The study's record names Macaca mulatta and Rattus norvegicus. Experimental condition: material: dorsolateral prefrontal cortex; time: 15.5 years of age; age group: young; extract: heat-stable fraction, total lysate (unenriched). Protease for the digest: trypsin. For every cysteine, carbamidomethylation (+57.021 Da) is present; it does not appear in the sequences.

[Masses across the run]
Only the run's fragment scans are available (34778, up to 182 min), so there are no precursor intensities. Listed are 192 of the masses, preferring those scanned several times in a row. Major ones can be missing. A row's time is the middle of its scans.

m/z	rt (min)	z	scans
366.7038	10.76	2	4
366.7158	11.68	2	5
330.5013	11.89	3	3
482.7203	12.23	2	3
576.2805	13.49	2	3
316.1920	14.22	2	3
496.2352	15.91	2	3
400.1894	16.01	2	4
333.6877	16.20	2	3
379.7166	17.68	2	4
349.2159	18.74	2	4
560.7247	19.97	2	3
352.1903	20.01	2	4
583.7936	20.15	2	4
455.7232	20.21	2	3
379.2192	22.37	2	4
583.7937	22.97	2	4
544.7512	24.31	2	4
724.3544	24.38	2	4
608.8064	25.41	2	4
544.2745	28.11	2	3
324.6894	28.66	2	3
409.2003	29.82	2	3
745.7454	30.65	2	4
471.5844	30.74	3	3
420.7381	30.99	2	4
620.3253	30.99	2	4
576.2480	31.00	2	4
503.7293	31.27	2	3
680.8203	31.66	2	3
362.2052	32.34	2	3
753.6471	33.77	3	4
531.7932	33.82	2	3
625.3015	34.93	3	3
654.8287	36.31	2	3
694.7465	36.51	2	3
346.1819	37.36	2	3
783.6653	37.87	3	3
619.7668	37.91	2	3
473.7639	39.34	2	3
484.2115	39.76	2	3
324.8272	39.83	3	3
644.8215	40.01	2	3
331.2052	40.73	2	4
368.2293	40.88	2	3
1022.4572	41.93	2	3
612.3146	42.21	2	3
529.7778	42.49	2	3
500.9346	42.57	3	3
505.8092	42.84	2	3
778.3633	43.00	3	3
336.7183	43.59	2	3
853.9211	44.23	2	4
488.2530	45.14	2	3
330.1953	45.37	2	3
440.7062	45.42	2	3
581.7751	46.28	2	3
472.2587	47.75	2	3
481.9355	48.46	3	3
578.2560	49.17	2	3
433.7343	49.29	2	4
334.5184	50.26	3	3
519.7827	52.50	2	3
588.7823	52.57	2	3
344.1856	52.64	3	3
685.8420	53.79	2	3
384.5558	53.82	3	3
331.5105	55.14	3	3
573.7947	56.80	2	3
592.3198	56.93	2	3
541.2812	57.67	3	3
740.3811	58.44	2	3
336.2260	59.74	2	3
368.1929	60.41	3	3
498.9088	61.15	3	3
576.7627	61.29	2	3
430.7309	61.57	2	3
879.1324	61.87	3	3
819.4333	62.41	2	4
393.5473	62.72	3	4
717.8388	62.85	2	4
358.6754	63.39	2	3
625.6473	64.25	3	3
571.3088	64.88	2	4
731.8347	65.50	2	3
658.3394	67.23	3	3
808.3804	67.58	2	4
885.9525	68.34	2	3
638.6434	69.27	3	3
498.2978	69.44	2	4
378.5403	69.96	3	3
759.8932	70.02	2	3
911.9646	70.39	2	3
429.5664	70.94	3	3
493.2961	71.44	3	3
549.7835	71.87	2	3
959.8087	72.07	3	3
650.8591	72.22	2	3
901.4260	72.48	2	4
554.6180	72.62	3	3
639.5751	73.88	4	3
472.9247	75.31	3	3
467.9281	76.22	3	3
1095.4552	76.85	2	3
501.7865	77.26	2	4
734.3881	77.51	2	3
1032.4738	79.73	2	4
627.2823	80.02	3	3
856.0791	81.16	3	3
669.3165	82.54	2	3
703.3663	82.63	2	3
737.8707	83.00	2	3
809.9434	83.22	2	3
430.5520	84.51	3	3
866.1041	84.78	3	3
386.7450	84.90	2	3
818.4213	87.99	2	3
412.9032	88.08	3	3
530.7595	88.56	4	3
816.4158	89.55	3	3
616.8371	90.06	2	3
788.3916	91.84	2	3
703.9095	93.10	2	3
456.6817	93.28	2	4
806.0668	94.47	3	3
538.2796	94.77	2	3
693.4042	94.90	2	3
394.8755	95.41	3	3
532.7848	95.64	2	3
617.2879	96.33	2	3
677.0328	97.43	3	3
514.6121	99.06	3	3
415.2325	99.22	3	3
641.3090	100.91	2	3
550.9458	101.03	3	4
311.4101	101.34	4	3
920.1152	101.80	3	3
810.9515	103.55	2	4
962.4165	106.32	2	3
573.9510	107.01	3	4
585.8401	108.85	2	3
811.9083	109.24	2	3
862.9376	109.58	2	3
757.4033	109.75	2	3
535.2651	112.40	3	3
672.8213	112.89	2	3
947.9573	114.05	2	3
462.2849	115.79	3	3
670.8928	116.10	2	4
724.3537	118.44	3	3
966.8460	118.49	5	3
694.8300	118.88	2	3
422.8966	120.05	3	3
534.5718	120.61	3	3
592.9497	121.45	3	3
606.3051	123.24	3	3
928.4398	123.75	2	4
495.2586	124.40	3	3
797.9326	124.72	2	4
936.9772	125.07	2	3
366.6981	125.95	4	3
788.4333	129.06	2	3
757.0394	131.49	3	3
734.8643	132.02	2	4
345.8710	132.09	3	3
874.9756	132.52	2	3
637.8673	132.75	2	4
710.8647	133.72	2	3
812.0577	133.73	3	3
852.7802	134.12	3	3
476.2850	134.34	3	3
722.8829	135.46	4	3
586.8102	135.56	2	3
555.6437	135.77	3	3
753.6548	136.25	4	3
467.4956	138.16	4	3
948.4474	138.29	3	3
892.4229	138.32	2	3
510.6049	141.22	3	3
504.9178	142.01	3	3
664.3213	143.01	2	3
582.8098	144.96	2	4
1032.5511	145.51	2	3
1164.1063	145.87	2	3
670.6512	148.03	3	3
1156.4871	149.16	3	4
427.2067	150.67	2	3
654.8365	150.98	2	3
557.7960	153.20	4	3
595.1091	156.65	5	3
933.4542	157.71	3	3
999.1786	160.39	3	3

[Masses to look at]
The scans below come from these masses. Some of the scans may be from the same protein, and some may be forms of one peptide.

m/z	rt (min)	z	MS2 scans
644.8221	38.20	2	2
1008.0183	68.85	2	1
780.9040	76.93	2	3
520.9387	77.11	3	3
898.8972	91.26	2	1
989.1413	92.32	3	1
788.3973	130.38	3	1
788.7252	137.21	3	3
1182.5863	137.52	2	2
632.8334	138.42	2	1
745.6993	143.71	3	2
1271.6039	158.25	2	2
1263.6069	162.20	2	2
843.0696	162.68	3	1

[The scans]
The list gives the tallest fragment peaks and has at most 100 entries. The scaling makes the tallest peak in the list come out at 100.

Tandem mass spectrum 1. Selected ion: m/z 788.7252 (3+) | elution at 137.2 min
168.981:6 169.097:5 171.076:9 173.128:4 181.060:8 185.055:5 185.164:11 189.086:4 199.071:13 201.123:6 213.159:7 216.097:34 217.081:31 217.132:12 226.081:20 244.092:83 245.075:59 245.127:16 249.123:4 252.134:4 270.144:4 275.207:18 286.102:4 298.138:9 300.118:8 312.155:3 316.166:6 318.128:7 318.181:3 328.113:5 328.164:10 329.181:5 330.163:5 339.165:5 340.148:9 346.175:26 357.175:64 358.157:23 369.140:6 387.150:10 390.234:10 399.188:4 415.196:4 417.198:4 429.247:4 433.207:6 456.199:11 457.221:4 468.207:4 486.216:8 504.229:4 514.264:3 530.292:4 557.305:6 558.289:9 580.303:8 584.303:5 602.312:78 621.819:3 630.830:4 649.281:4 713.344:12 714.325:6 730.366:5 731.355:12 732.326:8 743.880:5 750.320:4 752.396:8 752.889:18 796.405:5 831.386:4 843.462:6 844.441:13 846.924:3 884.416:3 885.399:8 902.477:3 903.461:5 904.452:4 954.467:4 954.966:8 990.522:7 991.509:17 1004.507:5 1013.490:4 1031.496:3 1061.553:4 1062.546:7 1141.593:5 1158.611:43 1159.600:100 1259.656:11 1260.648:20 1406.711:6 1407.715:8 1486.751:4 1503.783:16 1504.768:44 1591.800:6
Assignments: 275.207 (y2 +KK), 390.234 (y3 +D), 602.312 (y5 +PD), 731.355 (y6 +Q[Deamidated]), 844.441 (y7 +L), 991.509 (y8 +F), 1062.546 (y9 +A), 1159.600 (y10 +P), 580.303 (y10^2), 1260.648 (y11 +T), 630.830 (y11^2), 1407.715 (y12 +F), 1504.768 (y13 +P), 752.889 (y13^2), 1591.800 (y14 +S), 796.405 (y14^2), 846.924 (y15^2 +T), 954.966 (y17^2 +TD), 1004.507 (y18^2 +V), 244.092 (b2 +NE), 357.175 (b3 +I), 584.303 (y5-H2O), 713.344 (y6-H2O), 714.325 (y6-NH3), 1141.593 (y10-H2O), 621.819 (y11-H2O^2), 1486.751 (y13-H2O), 743.880 (y13-H2O^2), 226.081 (b2-H2O), 339.165 (b3-H2O), 340.148 (b3-NH3), 216.097 (a2), 329.181 (a3), 169.097 (PA internal), 171.076 (TS-H2O internal), 173.128 (VT-CO internal), 185.164 (IV-CO internal), 189.086 (TS internal), 199.071 (TD-H2O internal), 201.123 (VT internal), 213.159 (IV internal), 217.081 (TD internal), 217.132 (PF-CO internal), 245.127 (PF internal), 249.123 (FT internal), 252.134 (TPA-H2O internal), 270.144 (TPA internal), 300.118 (TDT-H2O internal), 316.166 (PAF internal), 318.128 (TDT internal), 328.113 (PDD internal), 328.164 (PFT-H2O internal), 346.175 (PFT internal), 417.198 (VTDT internal), 429.247 (PAFL internal), 433.207 (TSPF internal), 514.264 (PFTPA internal), 558.289 (PAFLQ[Deamidated] internal)
Peptide: NEIVTDTSPFTPAFLQ[Deamidated]PDDKK [0.99]
Protein: Microtubule-associated protein (EGK_04746, G7N8T0)

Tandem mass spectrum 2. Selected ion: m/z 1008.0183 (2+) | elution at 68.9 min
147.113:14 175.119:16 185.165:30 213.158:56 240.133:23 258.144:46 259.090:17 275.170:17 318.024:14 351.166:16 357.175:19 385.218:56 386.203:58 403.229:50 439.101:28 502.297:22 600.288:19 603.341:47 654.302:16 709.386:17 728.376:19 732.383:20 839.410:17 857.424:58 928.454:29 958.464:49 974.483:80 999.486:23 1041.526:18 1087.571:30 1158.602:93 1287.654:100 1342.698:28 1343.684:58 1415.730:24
Assignments: 147.113 (y1 +K), 275.170 (y2 +Q), 403.229 (y3 +Q), 502.297 (y4 +V), 603.341 (y5 +T), 732.383 (y6 +E), 974.483 (y8 +NQ), 1087.571 (y9 +I), 1158.602 (y10 +A), 1287.654 (y11 +E), 1415.730 (y12 +K), 958.464 (y16^2), 213.158 (b2 +VL), 600.288 (b5 +EEE), 728.376 (b6 +K), 857.424 (b7 +E), 928.454 (b8 +A), 1041.526 (b9 +I), 258.144 (y2-NH3), 385.218 (y3-H2O), 386.203 (y3-NH3), 839.410 (b7-H2O), 185.165 (a2), 999.486 (precursor-NH3^2), 259.090 (EE internal)
Peptide: VLEEEKEAINQETVQQK [0.99]
Protein: Microtubule-associated protein (EGK_04746, G7N8T0)

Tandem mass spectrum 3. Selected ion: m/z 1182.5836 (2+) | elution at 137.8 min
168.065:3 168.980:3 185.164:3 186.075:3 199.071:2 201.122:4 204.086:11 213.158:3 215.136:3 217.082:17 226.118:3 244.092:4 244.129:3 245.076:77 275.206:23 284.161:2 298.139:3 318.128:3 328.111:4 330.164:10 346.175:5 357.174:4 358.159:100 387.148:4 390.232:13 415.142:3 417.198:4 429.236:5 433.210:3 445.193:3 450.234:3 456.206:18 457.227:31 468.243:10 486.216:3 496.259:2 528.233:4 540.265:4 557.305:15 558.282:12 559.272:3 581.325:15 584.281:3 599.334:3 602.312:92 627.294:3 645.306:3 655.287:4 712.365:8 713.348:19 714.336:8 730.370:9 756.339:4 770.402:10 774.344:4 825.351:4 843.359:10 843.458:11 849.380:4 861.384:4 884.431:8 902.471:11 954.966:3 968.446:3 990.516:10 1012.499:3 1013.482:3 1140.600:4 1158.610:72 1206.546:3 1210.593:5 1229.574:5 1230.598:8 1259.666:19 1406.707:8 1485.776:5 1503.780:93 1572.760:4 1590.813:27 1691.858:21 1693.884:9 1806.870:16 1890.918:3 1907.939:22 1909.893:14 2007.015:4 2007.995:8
The same neutral mass as scan 1, at another charge. A modification may sit on another residue here, which would move the fragments between the two sites. Recurring here: scan 1's y2, y3 and y5.
Assignments: 275.206 (y2 +KK), 390.232 (y3 +D), 602.312 (y5 +PD), 730.370 (y6 +Q), 843.458 (y7 +L), 990.516 (y8 +F), 1158.610 (y10 +PA), 1259.666 (y11 +T), 1406.707 (y12 +F), 1503.780 (y13 +P), 1590.813 (y14 +S), 1691.858 (y15 +T), 1806.870 (y16 +D), 1907.939 (y17 +T), 2007.015 (y18 +V), 245.076 (b2 +N[Deamidated]E), 358.159 (b3 +I), 457.227 (b4 +V), 558.282 (b5 +T), 774.344 (b7 +DT), 861.384 (b8 +S), 1206.546 (b11 +PFT), 712.365 (y6-H2O), 713.348 (y6-NH3), 1140.600 (y10-H2O), 1485.776 (y13-H2O), 1890.918 (y17-NH3), 540.265 (b5-H2O), 655.287 (b6-H2O), 756.339 (b7-H2O), 843.359 (b8-H2O), 217.082 (a2), 330.164 (a3), 185.164 (IV-CO internal), 201.122 (VT internal), 213.158 (IV internal), 226.118 (QP internal), 244.129 (DK internal), 318.128 (TDT internal), 328.111 (PDD internal), 346.175 (PFT internal), 417.198 (VTDT internal), 456.206 (PDDK internal), 557.305 (PAFLQ internal)
Peptide: N[Deamidated]EIVTDTSPFTPAFLQPDDKK [0.98]
Protein: Microtubule-associated protein (EGK_04746, G7N8T0)

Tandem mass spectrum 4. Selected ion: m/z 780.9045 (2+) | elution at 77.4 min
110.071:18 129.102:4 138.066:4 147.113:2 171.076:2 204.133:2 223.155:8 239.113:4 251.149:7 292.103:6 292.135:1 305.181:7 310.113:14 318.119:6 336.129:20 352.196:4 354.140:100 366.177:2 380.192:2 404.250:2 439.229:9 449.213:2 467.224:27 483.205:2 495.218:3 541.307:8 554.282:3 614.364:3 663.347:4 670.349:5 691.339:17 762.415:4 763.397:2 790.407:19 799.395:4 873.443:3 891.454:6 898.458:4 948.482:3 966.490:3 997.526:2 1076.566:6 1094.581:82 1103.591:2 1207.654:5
Assignments: 147.113 (y1 +K), 204.133 (y2 +G), 305.181 (y3 +T), 404.250 (y4 +V), 541.307 (y5 +H), 670.349 (y6 +E), 799.395 (y7 +E), 898.458 (y8 +V), 997.526 (y9 +V), 1094.581 (y10 +P), 1207.654 (y11 +I), 354.140 (b3 +DTH), 467.224 (b4 +I), 663.347 (b6 +PV), 762.415 (b7 +V), 891.454 (b8 +E), 129.102 (y1-H2O), 1076.566 (y10-H2O), 336.129 (b3-H2O), 449.213 (b4-H2O), 873.443 (b8-H2O), 439.229 (a4), 223.155 (HI-CO internal), 239.113 (TH internal), 251.149 (HI internal), 352.196 (THI internal), 366.177 (EHV internal), 495.218 (VEEH internal), 554.282 (PVVEE internal), 691.339 (PVVEEH internal), 110.071 (immonium H)
Peptide: DTHIPVVEEHVTGK [0.99]
Protein: Microtubule-associated protein (EGK_04746, G7N8T0)

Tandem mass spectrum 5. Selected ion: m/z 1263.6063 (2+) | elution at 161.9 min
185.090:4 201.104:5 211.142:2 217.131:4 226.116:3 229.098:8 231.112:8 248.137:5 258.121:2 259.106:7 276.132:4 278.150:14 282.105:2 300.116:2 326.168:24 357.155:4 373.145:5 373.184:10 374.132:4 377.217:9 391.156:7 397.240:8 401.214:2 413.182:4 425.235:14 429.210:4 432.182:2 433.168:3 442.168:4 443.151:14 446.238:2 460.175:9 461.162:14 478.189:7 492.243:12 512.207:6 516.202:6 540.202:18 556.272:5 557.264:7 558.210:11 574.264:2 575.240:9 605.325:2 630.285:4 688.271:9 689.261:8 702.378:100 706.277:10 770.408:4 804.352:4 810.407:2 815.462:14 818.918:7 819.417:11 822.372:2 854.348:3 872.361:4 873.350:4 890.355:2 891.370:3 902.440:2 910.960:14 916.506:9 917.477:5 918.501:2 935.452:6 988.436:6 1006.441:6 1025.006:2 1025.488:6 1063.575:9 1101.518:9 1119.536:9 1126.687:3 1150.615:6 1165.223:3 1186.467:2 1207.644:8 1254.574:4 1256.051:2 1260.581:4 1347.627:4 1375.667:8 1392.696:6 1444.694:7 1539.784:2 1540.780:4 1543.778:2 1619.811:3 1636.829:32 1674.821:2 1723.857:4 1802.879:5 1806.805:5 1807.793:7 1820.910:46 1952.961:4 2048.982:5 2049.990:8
Assignments: 278.150 (y2 +MK), 377.217 (y3 +V), 492.243 (y4 +D), 605.325 (y5 +L), 702.378 (y6 +P), 815.462 (y7 +L), 916.506 (y8 +T), 1063.575 (y9 +F), 1150.615 (y10 +S), 1207.644 (y11 +G), 1392.696 (y13 +QG), 1539.784 (y14 +F), 1636.829 (y15 +P), 818.918 (y15^2), 1723.857 (y16 +S), 1820.910 (y17 +P), 910.960 (y17^2), 2048.982 (y19 +PM), 1025.006 (y19^2), 276.132 (b2 +QF), 391.156 (b3 +D), 478.189 (b4 +S), 575.240 (b5 +P), 706.277 (b6 +M), 890.355 (b8 +PS), 1375.667 (y13-NH3), 1619.811 (y15-NH3), 810.407 (y15-NH3^2), 1802.879 (y17-H2O), 902.440 (y17-NH3^2), 258.121 (b2-H2O), 259.106 (b2-NH3), 373.145 (b3-H2O), 374.132 (b3-NH3), 460.175 (b4-H2O), 461.162 (b4-NH3), 558.210 (b5-NH3), 688.271 (b6-H2O), 689.261 (b6-NH3), 872.361 (b8-H2O), 873.350 (b8-NH3), 1806.805 (b17-H2O), 1807.793 (b17-NH3), 248.137 (a2), 1254.574 (precursor-H2O^2), 185.090 (SP internal), 201.104 (PM-CO internal), 211.142 (LP internal), 229.098 (PM internal), 231.112 (VM internal), 282.105 (DSP-H2O internal), 300.116 (DSP internal), 326.168 (PLD internal), 373.184 (PFQ internal), 413.182 (SPMP internal), 425.235 (PLDV internal), 429.210 (PSPF internal), 556.272 (PLDVM internal), 557.264 (PSPFQ internal), 819.417 (y15^2 iso1), 2049.990 (y19 iso1)
Peptide: QFDSPMPSPFQGGSFTLPLDVMK [0.99]
Protein: Microtubule-associated protein (EGK_04746, G7N8T0)

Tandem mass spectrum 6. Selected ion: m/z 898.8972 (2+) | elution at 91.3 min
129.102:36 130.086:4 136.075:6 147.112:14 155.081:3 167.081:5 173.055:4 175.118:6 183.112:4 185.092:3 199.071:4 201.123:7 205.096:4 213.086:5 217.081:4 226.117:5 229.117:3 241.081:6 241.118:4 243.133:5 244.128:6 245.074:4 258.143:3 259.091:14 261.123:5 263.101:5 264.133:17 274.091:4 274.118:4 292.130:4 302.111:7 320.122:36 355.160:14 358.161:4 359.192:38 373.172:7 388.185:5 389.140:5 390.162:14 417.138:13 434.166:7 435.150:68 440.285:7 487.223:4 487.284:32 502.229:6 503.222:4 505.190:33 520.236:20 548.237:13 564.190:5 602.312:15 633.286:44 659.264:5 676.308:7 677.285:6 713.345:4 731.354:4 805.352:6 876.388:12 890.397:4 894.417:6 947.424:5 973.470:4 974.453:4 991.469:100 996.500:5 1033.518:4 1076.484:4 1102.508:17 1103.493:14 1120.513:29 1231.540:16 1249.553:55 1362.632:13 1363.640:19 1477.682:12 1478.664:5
Assignments: 147.112 (y1 +K), 359.192 (y3 +PD), 487.284 (y4 +K), 602.312 (y5 +D), 731.354 (y6 +E), 894.417 (y7 +Y), 991.469 (y8 +P), 1120.513 (y9 +E), 1249.553 (y10 +E), 1362.632 (y11 +I), 173.055 (b2 +DG), 320.122 (b3 +F), 435.150 (b4 +N[Deamidated]), 548.237 (b5 +I), 129.102 (y1-H2O), 130.086 (y1-NH3), 244.128 (y2-H2O), 713.345 (y6-H2O), 1102.508 (y9-H2O), 1103.493 (y9-NH3), 1231.540 (y10-H2O), 302.111 (b3-H2O), 417.138 (b4-H2O), 659.264 (b6-H2O), 292.130 (a3), 520.236 (a5), 185.092 (PD-CO internal), 201.123 (N[Deamidated]I-CO internal), 205.096 (GF internal), 213.086 (PD internal), 217.081 (ED-CO internal), 229.117 (N[Deamidated]I internal), 241.081 (EE-H2O internal), 243.133 (IE internal), 245.074 (ED internal), 259.091 (EE internal), 261.123 (PY internal), 263.101 (FN[Deamidated] internal), 355.160 (EDK-H2O internal), 358.161 (N[Deamidated]IE internal), 373.172 (EDK internal), 390.162 (EPY internal), 505.190 (PYED internal), 633.286 (PYEDK internal), 136.075 (immonium Y), 1363.640 (y11 iso1)
Peptide: DGFN[Deamidated]IEEPYEDKPDK [0.99]
Protein: Microtubule-associated protein (EGK_04746, G7N8T0)

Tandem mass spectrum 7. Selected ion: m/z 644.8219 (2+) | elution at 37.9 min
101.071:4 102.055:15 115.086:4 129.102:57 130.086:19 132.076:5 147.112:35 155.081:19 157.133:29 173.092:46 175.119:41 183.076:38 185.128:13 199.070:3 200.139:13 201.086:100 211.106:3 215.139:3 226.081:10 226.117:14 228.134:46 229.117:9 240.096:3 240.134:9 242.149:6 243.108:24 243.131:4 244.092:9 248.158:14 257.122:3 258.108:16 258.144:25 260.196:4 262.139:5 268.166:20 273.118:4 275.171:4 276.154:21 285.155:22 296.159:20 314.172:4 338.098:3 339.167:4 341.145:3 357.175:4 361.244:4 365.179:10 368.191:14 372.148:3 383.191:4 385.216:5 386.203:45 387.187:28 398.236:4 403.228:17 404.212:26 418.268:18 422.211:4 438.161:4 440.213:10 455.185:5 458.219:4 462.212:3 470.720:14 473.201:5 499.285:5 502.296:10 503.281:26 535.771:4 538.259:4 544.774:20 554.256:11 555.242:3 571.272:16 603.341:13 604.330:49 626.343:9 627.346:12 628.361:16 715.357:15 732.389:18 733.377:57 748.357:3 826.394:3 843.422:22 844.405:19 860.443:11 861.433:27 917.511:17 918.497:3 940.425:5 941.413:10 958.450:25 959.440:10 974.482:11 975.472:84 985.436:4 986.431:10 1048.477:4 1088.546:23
Assignments: 147.112 (y1 +K), 276.154 (y2 +Q[Deamidated]), 404.212 (y3 +Q), 503.281 (y4 +V), 604.330 (y5 +T), 733.377 (y6 +E), 861.433 (y7 +Q), 975.472 (y8 +N), 1088.546 (y9 +I), 544.774 (y9^2), 201.086 (b2 +EA), 314.172 (b3 +I), 129.102 (y1-H2O), 130.086 (y1-NH3), 258.144 (y2-H2O), 386.203 (y3-H2O), 387.187 (y3-NH3), 715.357 (y6-H2O), 843.422 (y7-H2O), 844.405 (y7-NH3), 422.211 (y7-H2O^2), 958.450 (y8-NH3), 535.771 (y9-H2O^2), 183.076 (b2-H2O), 296.159 (b3-H2O), 538.259 (b5-H2O), 102.055 (a1), 173.092 (a2), 157.133 (AI-CO internal), 185.128 (AI internal), 200.139 (IN-CO internal), 228.134 (IN internal), 240.096 (QE-H2O internal), 243.108 (NQ internal), 258.108 (QE internal), 357.175 (VQQ[Deamidated] internal), 372.148 (NQE internal), 473.201 (NQET internal), 101.071 (immonium Q)
Peptide: EAINQETVQQ[Deamidated]K [0.75] / EAINQETVQ[Deamidated]QK [0.20]
The doubt is over which residue is modified.
Protein: Microtubule-associated protein (EGK_04746, G7N8T0)

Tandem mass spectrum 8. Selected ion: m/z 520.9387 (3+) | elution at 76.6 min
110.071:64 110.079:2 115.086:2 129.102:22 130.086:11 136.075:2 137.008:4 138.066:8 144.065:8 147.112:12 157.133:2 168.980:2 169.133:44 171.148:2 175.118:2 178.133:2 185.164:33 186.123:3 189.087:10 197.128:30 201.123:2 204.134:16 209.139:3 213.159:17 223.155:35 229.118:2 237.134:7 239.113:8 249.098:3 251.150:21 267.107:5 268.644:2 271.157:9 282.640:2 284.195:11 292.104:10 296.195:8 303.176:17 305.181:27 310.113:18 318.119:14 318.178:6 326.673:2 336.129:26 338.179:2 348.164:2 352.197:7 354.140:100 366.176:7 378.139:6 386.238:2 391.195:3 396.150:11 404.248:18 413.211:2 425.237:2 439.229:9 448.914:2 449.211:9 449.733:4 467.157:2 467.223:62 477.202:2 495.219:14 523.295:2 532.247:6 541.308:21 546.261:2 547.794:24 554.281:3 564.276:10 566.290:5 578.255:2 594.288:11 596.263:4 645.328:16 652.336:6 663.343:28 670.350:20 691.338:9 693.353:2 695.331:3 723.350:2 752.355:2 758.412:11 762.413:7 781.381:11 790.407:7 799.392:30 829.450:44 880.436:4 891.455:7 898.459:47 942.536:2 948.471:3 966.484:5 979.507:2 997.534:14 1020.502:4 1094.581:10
Same neutral mass as scan 4, at another charge. Recurring here: scan 4's y3, y4, y5, y6, y7, y8, y9 and y10.
Assignments: 147.112 (y1 +K), 204.134 (y2 +G), 305.181 (y3 +T), 404.248 (y4 +V), 541.308 (y5 +H), 271.157 (y5^2), 670.350 (y6 +E), 799.392 (y7 +E), 898.459 (y8 +V), 449.733 (y8^2), 997.534 (y9 +V), 1094.581 (y10 +P), 547.794 (y10^2), 448.914 (y12^3 +HI), 354.140 (b3 +DTH), 467.223 (b4 +I), 564.276 (b5 +P), 282.640 (b5^2), 663.343 (b6 +V), 762.413 (b7 +V), 891.455 (b8 +E), 1020.502 (b9 +E), 129.102 (y1-H2O), 130.086 (y1-NH3), 186.123 (y2-H2O), 386.238 (y4-H2O), 523.295 (y5-H2O), 652.336 (y6-H2O), 326.673 (y6-H2O^2), 781.381 (y7-H2O), 391.195 (y7-H2O^2), 336.129 (b3-H2O), 449.211 (b4-H2O), 546.261 (b5-H2O), 645.328 (b6-H2O), 189.087 (a2), 439.229 (a4), 169.133 (PV-CO internal), 197.128 (PV internal), 201.123 (VT internal), 209.139 (HV-CO internal), 223.155 (HI-CO internal), 229.118 (VE internal), 237.134 (HV internal), 239.113 (TH internal), 249.098 (EH-H2O internal), 251.150 (HI internal), 267.107 (EH internal), 296.195 (PVV internal), 338.179 (HVT internal), 348.164 (EHV-H2O internal), 352.197 (THI internal), 366.176 (EHV internal), 378.139 (EEH-H2O internal), 396.150 (EEH internal), 425.237 (PVVE internal), 495.219 (VEEH internal), 554.281 (PVVEE internal), 691.338 (PVVEEH internal), 110.071 (immonium H)
Peptide: DTHIPVVEEHVTGK [0.99]
Protein: Microtubule-associated protein (EGK_04746, G7N8T0)

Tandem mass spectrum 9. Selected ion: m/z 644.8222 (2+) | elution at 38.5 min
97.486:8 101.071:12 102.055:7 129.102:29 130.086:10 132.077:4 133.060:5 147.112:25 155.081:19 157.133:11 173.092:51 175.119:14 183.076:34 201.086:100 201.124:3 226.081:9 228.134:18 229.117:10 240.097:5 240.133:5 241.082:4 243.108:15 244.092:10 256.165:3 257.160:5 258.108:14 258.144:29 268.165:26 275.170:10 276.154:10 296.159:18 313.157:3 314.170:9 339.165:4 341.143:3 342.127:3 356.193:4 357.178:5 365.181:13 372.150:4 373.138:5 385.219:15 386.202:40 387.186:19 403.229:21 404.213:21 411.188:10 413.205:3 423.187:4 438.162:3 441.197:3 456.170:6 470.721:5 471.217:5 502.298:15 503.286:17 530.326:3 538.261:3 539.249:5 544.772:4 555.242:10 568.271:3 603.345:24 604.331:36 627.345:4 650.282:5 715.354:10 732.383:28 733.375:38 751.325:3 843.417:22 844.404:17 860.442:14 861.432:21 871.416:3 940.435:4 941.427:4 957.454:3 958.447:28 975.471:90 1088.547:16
Assignments: 147.112 (y1 +K), 275.170 (y2 +Q), 404.213 (y3 +Q[Deamidated]), 503.286 (y4 +V), 604.331 (y5 +T), 733.375 (y6 +E), 861.432 (y7 +Q), 975.471 (y8 +N), 1088.547 (y9 +I), 544.772 (y9^2), 201.086 (b2 +EA), 314.170 (b3 +I), 129.102 (y1-H2O), 130.086 (y1-NH3), 257.160 (y2-H2O), 258.144 (y2-NH3), 386.202 (y3-H2O), 387.186 (y3-NH3), 715.354 (y6-H2O), 843.417 (y7-H2O), 844.404 (y7-NH3), 957.454 (y8-H2O), 958.447 (y8-NH3), 183.076 (b2-H2O), 296.159 (b3-H2O), 411.188 (b4-NH3), 538.261 (b5-H2O), 539.249 (b5-NH3), 102.055 (a1), 173.092 (a2), 201.124 (TV internal), 228.134 (IN internal), 229.117 (VQ[Deamidated] internal), 240.097 (QE-H2O internal), 243.108 (NQ internal), 258.108 (QE internal), 356.193 (INQ internal), 357.178 (VQ[Deamidated]Q internal), 372.150 (NQE internal), 101.071 (immonium Q)
Peptide: EAINQETVQ[Deamidated]QK [0.55] / EAINQETVQQ[Deamidated]K [0.10]
The doubt is over which residue is modified.
Protein: Microtubule-associated protein (EGK_04746, G7N8T0), if the peptide is right

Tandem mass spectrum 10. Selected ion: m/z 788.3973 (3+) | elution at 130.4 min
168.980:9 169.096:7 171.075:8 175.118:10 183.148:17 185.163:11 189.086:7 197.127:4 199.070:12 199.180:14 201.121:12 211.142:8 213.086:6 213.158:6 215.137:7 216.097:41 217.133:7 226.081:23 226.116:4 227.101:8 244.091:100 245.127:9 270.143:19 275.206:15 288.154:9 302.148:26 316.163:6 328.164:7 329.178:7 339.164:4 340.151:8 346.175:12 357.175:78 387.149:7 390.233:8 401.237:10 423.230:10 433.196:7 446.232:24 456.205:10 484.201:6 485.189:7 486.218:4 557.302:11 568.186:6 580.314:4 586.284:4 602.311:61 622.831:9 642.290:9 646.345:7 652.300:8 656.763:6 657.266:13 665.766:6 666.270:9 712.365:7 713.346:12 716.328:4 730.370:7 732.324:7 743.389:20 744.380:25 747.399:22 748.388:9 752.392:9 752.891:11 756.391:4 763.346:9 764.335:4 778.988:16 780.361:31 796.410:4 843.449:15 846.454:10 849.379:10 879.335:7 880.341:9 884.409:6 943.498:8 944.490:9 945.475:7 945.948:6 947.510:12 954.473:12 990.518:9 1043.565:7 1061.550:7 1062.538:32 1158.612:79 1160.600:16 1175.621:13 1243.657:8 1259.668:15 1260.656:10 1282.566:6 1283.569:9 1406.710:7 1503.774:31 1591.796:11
Relative to scan 3, this peptide measures about 0.98 Da lighter. Recurring here: scan 3's y2, y3, y5, y6, y7, y8, y10 and y13. Moved by the same mass: that scan's b2 to 244.091, b3 to 357.175.
Assignments: 275.206 (y2 +KK), 390.233 (y3 +D), 602.311 (y5 +PD), 730.370 (y6 +Q), 843.449 (y7 +L), 990.518 (y8 +F), 1061.550 (y9 +A), 1158.612 (y10 +P), 1503.774 (y13 +PFT), 752.392 (y13^2), 954.473 (y17^2), 244.091 (b2 +NE), 357.175 (b3 +I), 712.365 (y6-H2O), 713.346 (y6-NH3), 743.389 (y13-H2O^2), 945.948 (y17-NH3^2), 226.081 (b2-H2O), 339.164 (b3-H2O), 340.151 (b3-NH3), 216.097 (a2), 329.178 (a3), 169.096 (PA internal), 171.075 (TS-H2O internal), 185.163 (IV-CO internal), 189.086 (TS internal), 201.121 (VT internal), 213.086 (PD internal), 213.158 (IV internal), 217.133 (PF-CO internal), 226.116 (QP internal), 245.127 (PF internal), 270.143 (TPA internal), 316.163 (PAF internal), 328.164 (PFT-H2O internal), 346.175 (PFT internal), 456.205 (PDDK internal), 557.302 (PAFLQ internal), 752.891 (y13^2 iso1)
Peptide: NEIVTDTSPFTPAFLQPDDKK [0.99]
Protein: Microtubule-associated protein (EGK_04746, G7N8T0)

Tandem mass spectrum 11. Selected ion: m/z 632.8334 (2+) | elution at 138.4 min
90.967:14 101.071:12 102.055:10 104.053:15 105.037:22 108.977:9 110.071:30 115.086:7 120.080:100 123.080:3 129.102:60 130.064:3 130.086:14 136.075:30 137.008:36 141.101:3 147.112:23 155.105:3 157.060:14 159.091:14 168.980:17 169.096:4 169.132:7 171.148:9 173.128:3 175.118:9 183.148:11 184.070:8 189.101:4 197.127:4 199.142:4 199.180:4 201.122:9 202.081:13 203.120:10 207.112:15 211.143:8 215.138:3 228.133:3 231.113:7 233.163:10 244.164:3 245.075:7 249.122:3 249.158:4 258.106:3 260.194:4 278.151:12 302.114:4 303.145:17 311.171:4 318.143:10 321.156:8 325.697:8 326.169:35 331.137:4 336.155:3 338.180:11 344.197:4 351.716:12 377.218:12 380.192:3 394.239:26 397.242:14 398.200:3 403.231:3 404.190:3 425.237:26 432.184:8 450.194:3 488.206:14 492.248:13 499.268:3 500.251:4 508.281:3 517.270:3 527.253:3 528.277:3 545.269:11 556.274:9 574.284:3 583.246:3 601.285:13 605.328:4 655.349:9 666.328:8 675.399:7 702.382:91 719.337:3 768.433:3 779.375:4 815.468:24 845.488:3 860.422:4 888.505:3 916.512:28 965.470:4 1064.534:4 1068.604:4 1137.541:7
Compared with scan 5, this peptide measures about 1261.55 Da lighter. Shared peaks include that scan's y2, y3, y4, y5, y6, y7 and y8.
Assignments: 147.112 (y1 +K), 278.151 (y2 +M), 377.218 (y3 +V), 492.248 (y4 +D), 605.328 (y5 +L), 702.382 (y6 +P), 815.468 (y7 +L), 916.512 (y8 +T), 202.081 (b3 +GGS), 450.194 (b5 +FT), 129.102 (y1-H2O), 130.086 (y1-NH3), 184.070 (b3-H2O), 331.137 (b4-H2O), 432.184 (b5-H2O), 545.269 (b6-H2O), 318.143 (SFT-H2O internal), 326.169 (PLD internal), 336.155 (SFT internal), 425.237 (PLDV internal), 556.274 (PLDVM internal), 104.053 (immonium M), 120.080 (immonium F)
Peptide: GGSFTLPLDVMK [0.99]
Protein: Microtubule-associated protein (EGK_04746, G7N8T0)

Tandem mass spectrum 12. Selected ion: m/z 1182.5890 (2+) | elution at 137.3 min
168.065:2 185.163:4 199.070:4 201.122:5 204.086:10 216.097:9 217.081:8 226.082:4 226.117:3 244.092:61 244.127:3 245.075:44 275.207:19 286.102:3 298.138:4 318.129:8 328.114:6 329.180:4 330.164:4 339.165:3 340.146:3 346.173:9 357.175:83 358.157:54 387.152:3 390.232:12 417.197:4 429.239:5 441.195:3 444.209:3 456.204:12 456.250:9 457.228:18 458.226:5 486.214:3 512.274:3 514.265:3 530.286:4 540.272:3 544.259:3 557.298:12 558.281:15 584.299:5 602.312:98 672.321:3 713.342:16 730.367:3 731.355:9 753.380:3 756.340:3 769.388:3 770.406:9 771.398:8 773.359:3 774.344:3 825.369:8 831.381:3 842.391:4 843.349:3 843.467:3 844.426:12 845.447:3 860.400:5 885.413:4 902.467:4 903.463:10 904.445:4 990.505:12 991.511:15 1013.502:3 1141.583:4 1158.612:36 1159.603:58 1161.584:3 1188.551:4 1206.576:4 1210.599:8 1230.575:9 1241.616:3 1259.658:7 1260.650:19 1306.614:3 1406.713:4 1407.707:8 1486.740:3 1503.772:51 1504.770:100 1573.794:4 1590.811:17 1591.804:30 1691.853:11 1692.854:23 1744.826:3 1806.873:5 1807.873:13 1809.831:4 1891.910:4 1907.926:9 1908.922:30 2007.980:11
The same neutral mass as scan 1, at another charge and at about the same time. The peaks in common include scan 1's y6, y7, y8, y10, y11, y12, y13 and y14.
Assignments: 275.207 (y2 +KK), 390.232 (y3 +D), 602.312 (y5 +PD), 731.355 (y6 +Q[Deamidated]), 844.426 (y7 +L), 991.511 (y8 +F), 1159.603 (y10 +PA), 1260.650 (y11 +T), 1407.707 (y12 +F), 1504.770 (y13 +P), 1591.804 (y14 +S), 1692.854 (y15 +T), 1807.873 (y16 +D), 904.445 (y16^2), 1908.922 (y17 +T), 2007.980 (y18 +V), 244.092 (b2 +NE), 357.175 (b3 +I), 456.250 (b4 +V), 557.298 (b5 +T), 672.321 (b6 +D), 773.359 (b7 +T), 860.400 (b8 +S), 584.299 (y5-H2O), 713.342 (y6-H2O), 1141.583 (y10-H2O), 1486.740 (y13-H2O), 1573.794 (y14-H2O), 1891.910 (y17-NH3), 226.082 (b2-H2O), 339.165 (b3-H2O), 340.146 (b3-NH3), 540.272 (b5-NH3), 756.340 (b7-NH3), 842.391 (b8-H2O), 1188.551 (b11-NH3), 1744.826 (b16-H2O), 216.097 (a2), 329.180 (a3), 199.070 (TD-H2O internal), 201.122 (VT internal), 217.081 (TD internal), 244.127 (DK internal), 318.129 (TDT internal), 328.114 (PDD internal), 346.173 (PFT internal), 417.197 (VTDT internal), 514.265 (PFTPA internal)
Peptide: NEIVTDTSPFTPAFLQ[Deamidated]PDDKK [0.98]
Protein: Microtubule-associated protein (EGK_04746, G7N8T0)

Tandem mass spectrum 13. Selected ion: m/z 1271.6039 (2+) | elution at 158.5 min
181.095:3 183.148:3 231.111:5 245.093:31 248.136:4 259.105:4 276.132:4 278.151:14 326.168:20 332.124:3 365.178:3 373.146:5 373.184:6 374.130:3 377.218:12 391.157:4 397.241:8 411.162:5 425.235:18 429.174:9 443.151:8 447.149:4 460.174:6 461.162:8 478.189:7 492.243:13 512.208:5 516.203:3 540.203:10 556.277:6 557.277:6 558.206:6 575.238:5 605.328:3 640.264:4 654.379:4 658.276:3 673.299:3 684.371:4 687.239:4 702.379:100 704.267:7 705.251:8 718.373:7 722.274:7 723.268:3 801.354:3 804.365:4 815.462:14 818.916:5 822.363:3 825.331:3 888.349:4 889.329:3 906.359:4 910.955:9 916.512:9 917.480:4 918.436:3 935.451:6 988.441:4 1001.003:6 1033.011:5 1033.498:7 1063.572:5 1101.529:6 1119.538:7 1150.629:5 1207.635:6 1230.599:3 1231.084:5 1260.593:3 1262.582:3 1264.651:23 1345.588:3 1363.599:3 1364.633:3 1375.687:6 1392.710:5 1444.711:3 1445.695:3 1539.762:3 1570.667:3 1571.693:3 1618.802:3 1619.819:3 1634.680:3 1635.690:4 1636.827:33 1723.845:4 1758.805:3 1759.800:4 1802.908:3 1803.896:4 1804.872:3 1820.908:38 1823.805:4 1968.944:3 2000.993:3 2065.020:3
Relative to scan 5, this peptide measures about 16.00 Da heavier. Recurring here: scan 5's y11, y13, y14, y15, y15^2, y16, y17 and y17^2. Shifted by that mass: scan 5's b6 to 722.274, b8 to 906.359.
Assignments: 278.151 (y2 +MK), 377.218 (y3 +V), 492.243 (y4 +D), 605.328 (y5 +L), 702.379 (y6 +P), 815.462 (y7 +L), 916.512 (y8 +T), 1063.572 (y9 +F), 1207.635 (y11 +GS), 1264.651 (y12 +G), 1392.710 (y13 +Q), 1539.762 (y14 +F), 1636.827 (y15 +P), 818.916 (y15^2), 1723.845 (y16 +S), 1820.908 (y17 +P), 910.955 (y17^2), 276.132 (b2 +QF), 391.157 (b3 +D), 478.189 (b4 +S), 575.238 (b5 +P), 722.274 (b6 +M[Oxidation]), 906.359 (b8 +PS), 684.371 (y6-H2O), 1375.687 (y13-NH3), 1618.802 (y15-H2O), 1802.908 (y17-H2O), 1803.896 (y17-NH3), 2000.993 (y19-CH4SO), 259.105 (b2-NH3), 373.146 (b3-H2O), 374.130 (b3-NH3), 460.174 (b4-H2O), 461.162 (b4-NH3), 658.276 (b6-CH4SO), 704.267 (b6-H2O), 705.251 (b6-NH3), 888.349 (b8-H2O), 889.329 (b8-NH3), 248.136 (a2), 1262.582 (precursor-H2O^2), 245.093 (PM[Oxidation] internal), 326.168 (PLD internal), 332.124 (SPM[Oxidation] internal), 373.184 (PFQ internal), 425.235 (PLDV internal), 429.174 (SPM[Oxidation]P internal), 447.149 (DSPM[Oxidation] internal), 556.277 (PLDVM internal), 673.299 (PM[Oxidation]PSPF internal)
Peptide: QFDSPM[Oxidation]PSPFQGGSFTLPLDVMK [0.99]
Protein: Microtubule-associated protein (EGK_04746, G7N8T0)

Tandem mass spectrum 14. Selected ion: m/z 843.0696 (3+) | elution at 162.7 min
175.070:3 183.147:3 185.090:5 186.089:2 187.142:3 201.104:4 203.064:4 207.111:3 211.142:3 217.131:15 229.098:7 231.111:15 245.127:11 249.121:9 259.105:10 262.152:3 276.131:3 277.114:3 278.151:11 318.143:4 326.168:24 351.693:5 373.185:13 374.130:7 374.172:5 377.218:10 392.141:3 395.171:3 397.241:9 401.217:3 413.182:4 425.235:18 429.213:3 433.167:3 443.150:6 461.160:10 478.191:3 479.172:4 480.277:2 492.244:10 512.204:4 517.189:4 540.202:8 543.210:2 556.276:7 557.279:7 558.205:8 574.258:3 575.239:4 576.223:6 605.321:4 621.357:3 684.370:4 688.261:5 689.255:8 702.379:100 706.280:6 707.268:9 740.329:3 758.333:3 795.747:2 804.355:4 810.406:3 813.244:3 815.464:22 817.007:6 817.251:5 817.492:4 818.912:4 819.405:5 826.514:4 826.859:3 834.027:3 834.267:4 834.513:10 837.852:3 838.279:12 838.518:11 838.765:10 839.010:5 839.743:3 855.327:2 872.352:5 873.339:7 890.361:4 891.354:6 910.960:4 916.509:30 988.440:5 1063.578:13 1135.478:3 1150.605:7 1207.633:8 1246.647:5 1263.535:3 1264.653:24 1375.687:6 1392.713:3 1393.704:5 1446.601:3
Relative to scan 5, this peptide measures about 0.99 Da heavier. Shared peaks include that scan's y7, y8, y9, y10, y11, y13, y15^2 and y17^2. Moved by the same mass: scan 5's b2 to 277.114, b3 to 392.141, b4 to 479.172, b5 to 576.223, b6 to 707.268.
Assignments: 278.151 (y2 +MK), 377.218 (y3 +V), 492.244 (y4 +D), 605.321 (y5 +L), 702.379 (y6 +P), 351.693 (y6^2), 815.464 (y7 +L), 916.509 (y8 +T), 1063.578 (y9 +F), 1150.605 (y10 +S), 1207.633 (y11 +G), 1264.653 (y12 +G), 1392.713 (y13 +Q), 818.912 (y15^2 +PF), 910.960 (y17^2 +PS), 277.114 (b2 +Q[Deamidated]F), 392.141 (b3 +D), 479.172 (b4 +S), 576.223 (b5 +P), 707.268 (b6 +M), 891.354 (b8 +PS), 1135.478 (b10 +PF), 1263.535 (b11 +Q), 684.370 (y6-H2O), 1246.647 (y12-H2O), 1375.687 (y13-NH3), 810.406 (y15-NH3^2), 259.105 (b2-H2O), 374.130 (b3-H2O), 461.160 (b4-H2O), 689.255 (b6-H2O), 873.339 (b8-H2O), 1446.601 (b14-H2O), 249.121 (a2), 175.070 (DS-CO internal), 183.147 (LP-CO internal), 185.090 (SP internal), 201.104 (PM-CO internal), 203.064 (DS internal), 211.142 (LP internal), 217.131 (PF-CO internal), 229.098 (PM internal), 245.127 (PF internal), 276.131 (FQ internal), 326.168 (PLD internal), 373.185 (PFQ internal), 413.182 (SPMP internal), 425.235 (PLDV internal), 429.213 (PSPF internal), 556.276 (PLDVM internal), 574.258 (PFQGGS internal), 1393.704 (y13 iso1)
Peptide: Q[Deamidated]FDSPMPSPFQGGSFTLPLDVMK [0.75] / QFDSPMPSPFQGGSFTLPLDVMK via the M+1 peak [0.20]
The extra dalton could be deamidation or an isotope peak.
Protein: Microtubule-associated protein (EGK_04746, G7N8T0)

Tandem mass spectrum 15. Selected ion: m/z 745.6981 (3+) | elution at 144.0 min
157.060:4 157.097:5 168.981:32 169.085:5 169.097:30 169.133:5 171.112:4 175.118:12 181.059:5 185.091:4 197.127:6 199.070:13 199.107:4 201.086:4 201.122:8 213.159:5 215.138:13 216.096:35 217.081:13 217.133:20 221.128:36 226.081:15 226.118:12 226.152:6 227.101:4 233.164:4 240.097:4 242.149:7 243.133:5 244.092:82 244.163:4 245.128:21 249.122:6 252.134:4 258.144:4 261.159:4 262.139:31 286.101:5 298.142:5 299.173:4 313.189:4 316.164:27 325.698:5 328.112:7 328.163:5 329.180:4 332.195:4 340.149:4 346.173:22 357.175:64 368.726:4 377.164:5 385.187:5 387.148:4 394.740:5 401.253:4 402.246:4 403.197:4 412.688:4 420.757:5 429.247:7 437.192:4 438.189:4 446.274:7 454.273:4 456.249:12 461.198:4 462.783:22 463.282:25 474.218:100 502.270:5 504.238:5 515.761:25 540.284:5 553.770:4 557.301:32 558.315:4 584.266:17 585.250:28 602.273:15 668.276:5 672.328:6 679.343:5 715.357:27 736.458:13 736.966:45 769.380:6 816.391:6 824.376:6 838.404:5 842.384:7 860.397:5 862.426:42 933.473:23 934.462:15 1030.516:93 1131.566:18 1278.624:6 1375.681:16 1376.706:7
Compared with scan 10, this peptide measures about 128.10 Da lighter. Shared peaks include that scan's b2 and b3. Shifted by that mass: that scan's y3 to 262.139 (y2 here), y5 to 474.218 (y4 here), y6 to 602.273 (y5 here), y7 to 715.357 (y6 here), y8 to 862.426 (y7 here).
Assignments: 262.139 (y2 +DK), 377.164 (y3 +D), 474.218 (y4 +P), 602.273 (y5 +Q), 715.357 (y6 +L), 862.426 (y7 +F), 933.473 (y8 +A), 1030.516 (y9 +P), 515.761 (y9^2), 1131.566 (y10 +T), 1278.624 (y11 +F), 1375.681 (y12 +P), 244.092 (b2 +NE), 357.175 (b3 +I), 456.249 (b4 +V), 860.397 (b8), 584.266 (y5-H2O), 585.250 (y5-NH3), 679.343 (y12-H2O^2), 226.081 (b2-H2O), 340.149 (b3-NH3), 842.384 (b8-H2O), 216.096 (a2), 329.180 (a3), 157.097 (SP-CO internal), 169.097 (PA internal), 171.112 (TP-CO internal), 185.091 (SP internal), 199.070 (TD-H2O internal), 199.107 (TP internal), 201.122 (VT internal), 213.159 (IV internal), 215.138 (EI-CO internal), 217.081 (TD internal), 217.133 (PF-CO internal), 221.128 (FT-CO internal), 226.118 (QP internal), 233.164 (FL-CO internal), 242.149 (LQ internal), 243.133 (EI internal), 245.128 (PF internal), 249.122 (FT internal), 261.159 (FL internal), 316.164 (PAF internal), 328.112 (PDD internal), 328.163 (PFT-H2O internal), 332.195 (AFL internal), 346.173 (PFT internal), 429.247 (PAFL internal)
Peptide: NEIVTDTSPFTPAFLQPDDK [0.99]
Protein: Microtubule-associated protein (EGK_04746, G7N8T0)

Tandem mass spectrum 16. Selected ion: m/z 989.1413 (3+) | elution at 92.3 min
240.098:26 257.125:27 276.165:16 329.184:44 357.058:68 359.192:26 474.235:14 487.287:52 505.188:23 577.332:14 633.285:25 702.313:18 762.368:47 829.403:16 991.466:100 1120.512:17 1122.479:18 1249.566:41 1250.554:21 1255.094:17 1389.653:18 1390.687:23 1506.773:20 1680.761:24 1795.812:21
Relative to scan 6, the neutral mass is about 1168.62 Da heavier. Shared peaks include scan 6's y3, y4, y8, y9 and y10.
Assignments: 359.192 (y3 +PDK), 487.287 (y4 +K), 991.466 (y8), 1120.512 (y9 +E), 1249.566 (y10 +E), 1680.761 (y14), 1795.812 (y15 +D), 1255.094 (y23^2), 329.184 (b3 +SLQ), 257.125 (QQ internal), 633.285 (PYEDK internal)
Peptide: SLQQTSGPATAKDGFNIEEPYEDKPDK [0.90]
Protein: Microtubule-associated protein (EGK_04746, G7N8T0)

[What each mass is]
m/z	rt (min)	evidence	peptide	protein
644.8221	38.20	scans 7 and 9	EAINQETVQQ[Deamidated]K (site uncertain)	Microtubule-associated protein (G7N8T0)
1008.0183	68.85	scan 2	VLEEEKEAINQETVQQK	Microtubule-associated protein (G7N8T0)
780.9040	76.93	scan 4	DTHIPVVEEHVTGK	Microtubule-associated protein (G7N8T0)
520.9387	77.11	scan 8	DTHIPVVEEHVTGK	Microtubule-associated protein (G7N8T0)
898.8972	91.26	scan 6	DGFN[Deamidated]IEEPYEDKPDK	Microtubule-associated protein (G7N8T0)
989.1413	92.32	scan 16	SLQQTSGPATAKDGFNIEEPYEDKPDK	Microtubule-associated protein (G7N8T0)
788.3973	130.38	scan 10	NEIVTDTSPFTPAFLQPDDKK	Microtubule-associated protein (G7N8T0)
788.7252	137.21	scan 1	NEIVTDTSPFTPAFLQ[Deamidated]PDDKK	Microtubule-associated protein (G7N8T0)
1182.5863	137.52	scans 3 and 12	NEIVTDTSPFTPAFLQ[Deamidated]PDDKK	Microtubule-associated protein (G7N8T0)
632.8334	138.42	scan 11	GGSFTLPLDVMK	Microtubule-associated protein (G7N8T0)
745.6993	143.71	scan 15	NEIVTDTSPFTPAFLQPDDK	Microtubule-associated protein (G7N8T0)
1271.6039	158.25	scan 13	QFDSPM[Oxidation]PSPFQGGSFTLPLDVMK	Microtubule-associated protein (G7N8T0)
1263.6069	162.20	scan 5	QFDSPMPSPFQGGSFTLPLDVMK	Microtubule-associated protein (G7N8T0)
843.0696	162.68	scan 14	Q[Deamidated]FDSPMPSPFQGGSFTLPLDVMK (uncertain)	Microtubule-associated protein (G7N8T0)

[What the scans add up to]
- Scans 1, 2, 3, 4, 5, 6, 7, 8, 10, 11, 12, 13, 14, 15 and 16: 9 peptides of Microtubule-associated protein (EGK_04746, G7N8T0). These scans cover residues 308-378 and 393-423 of its 1827 residues. Scan 9 may belong here too.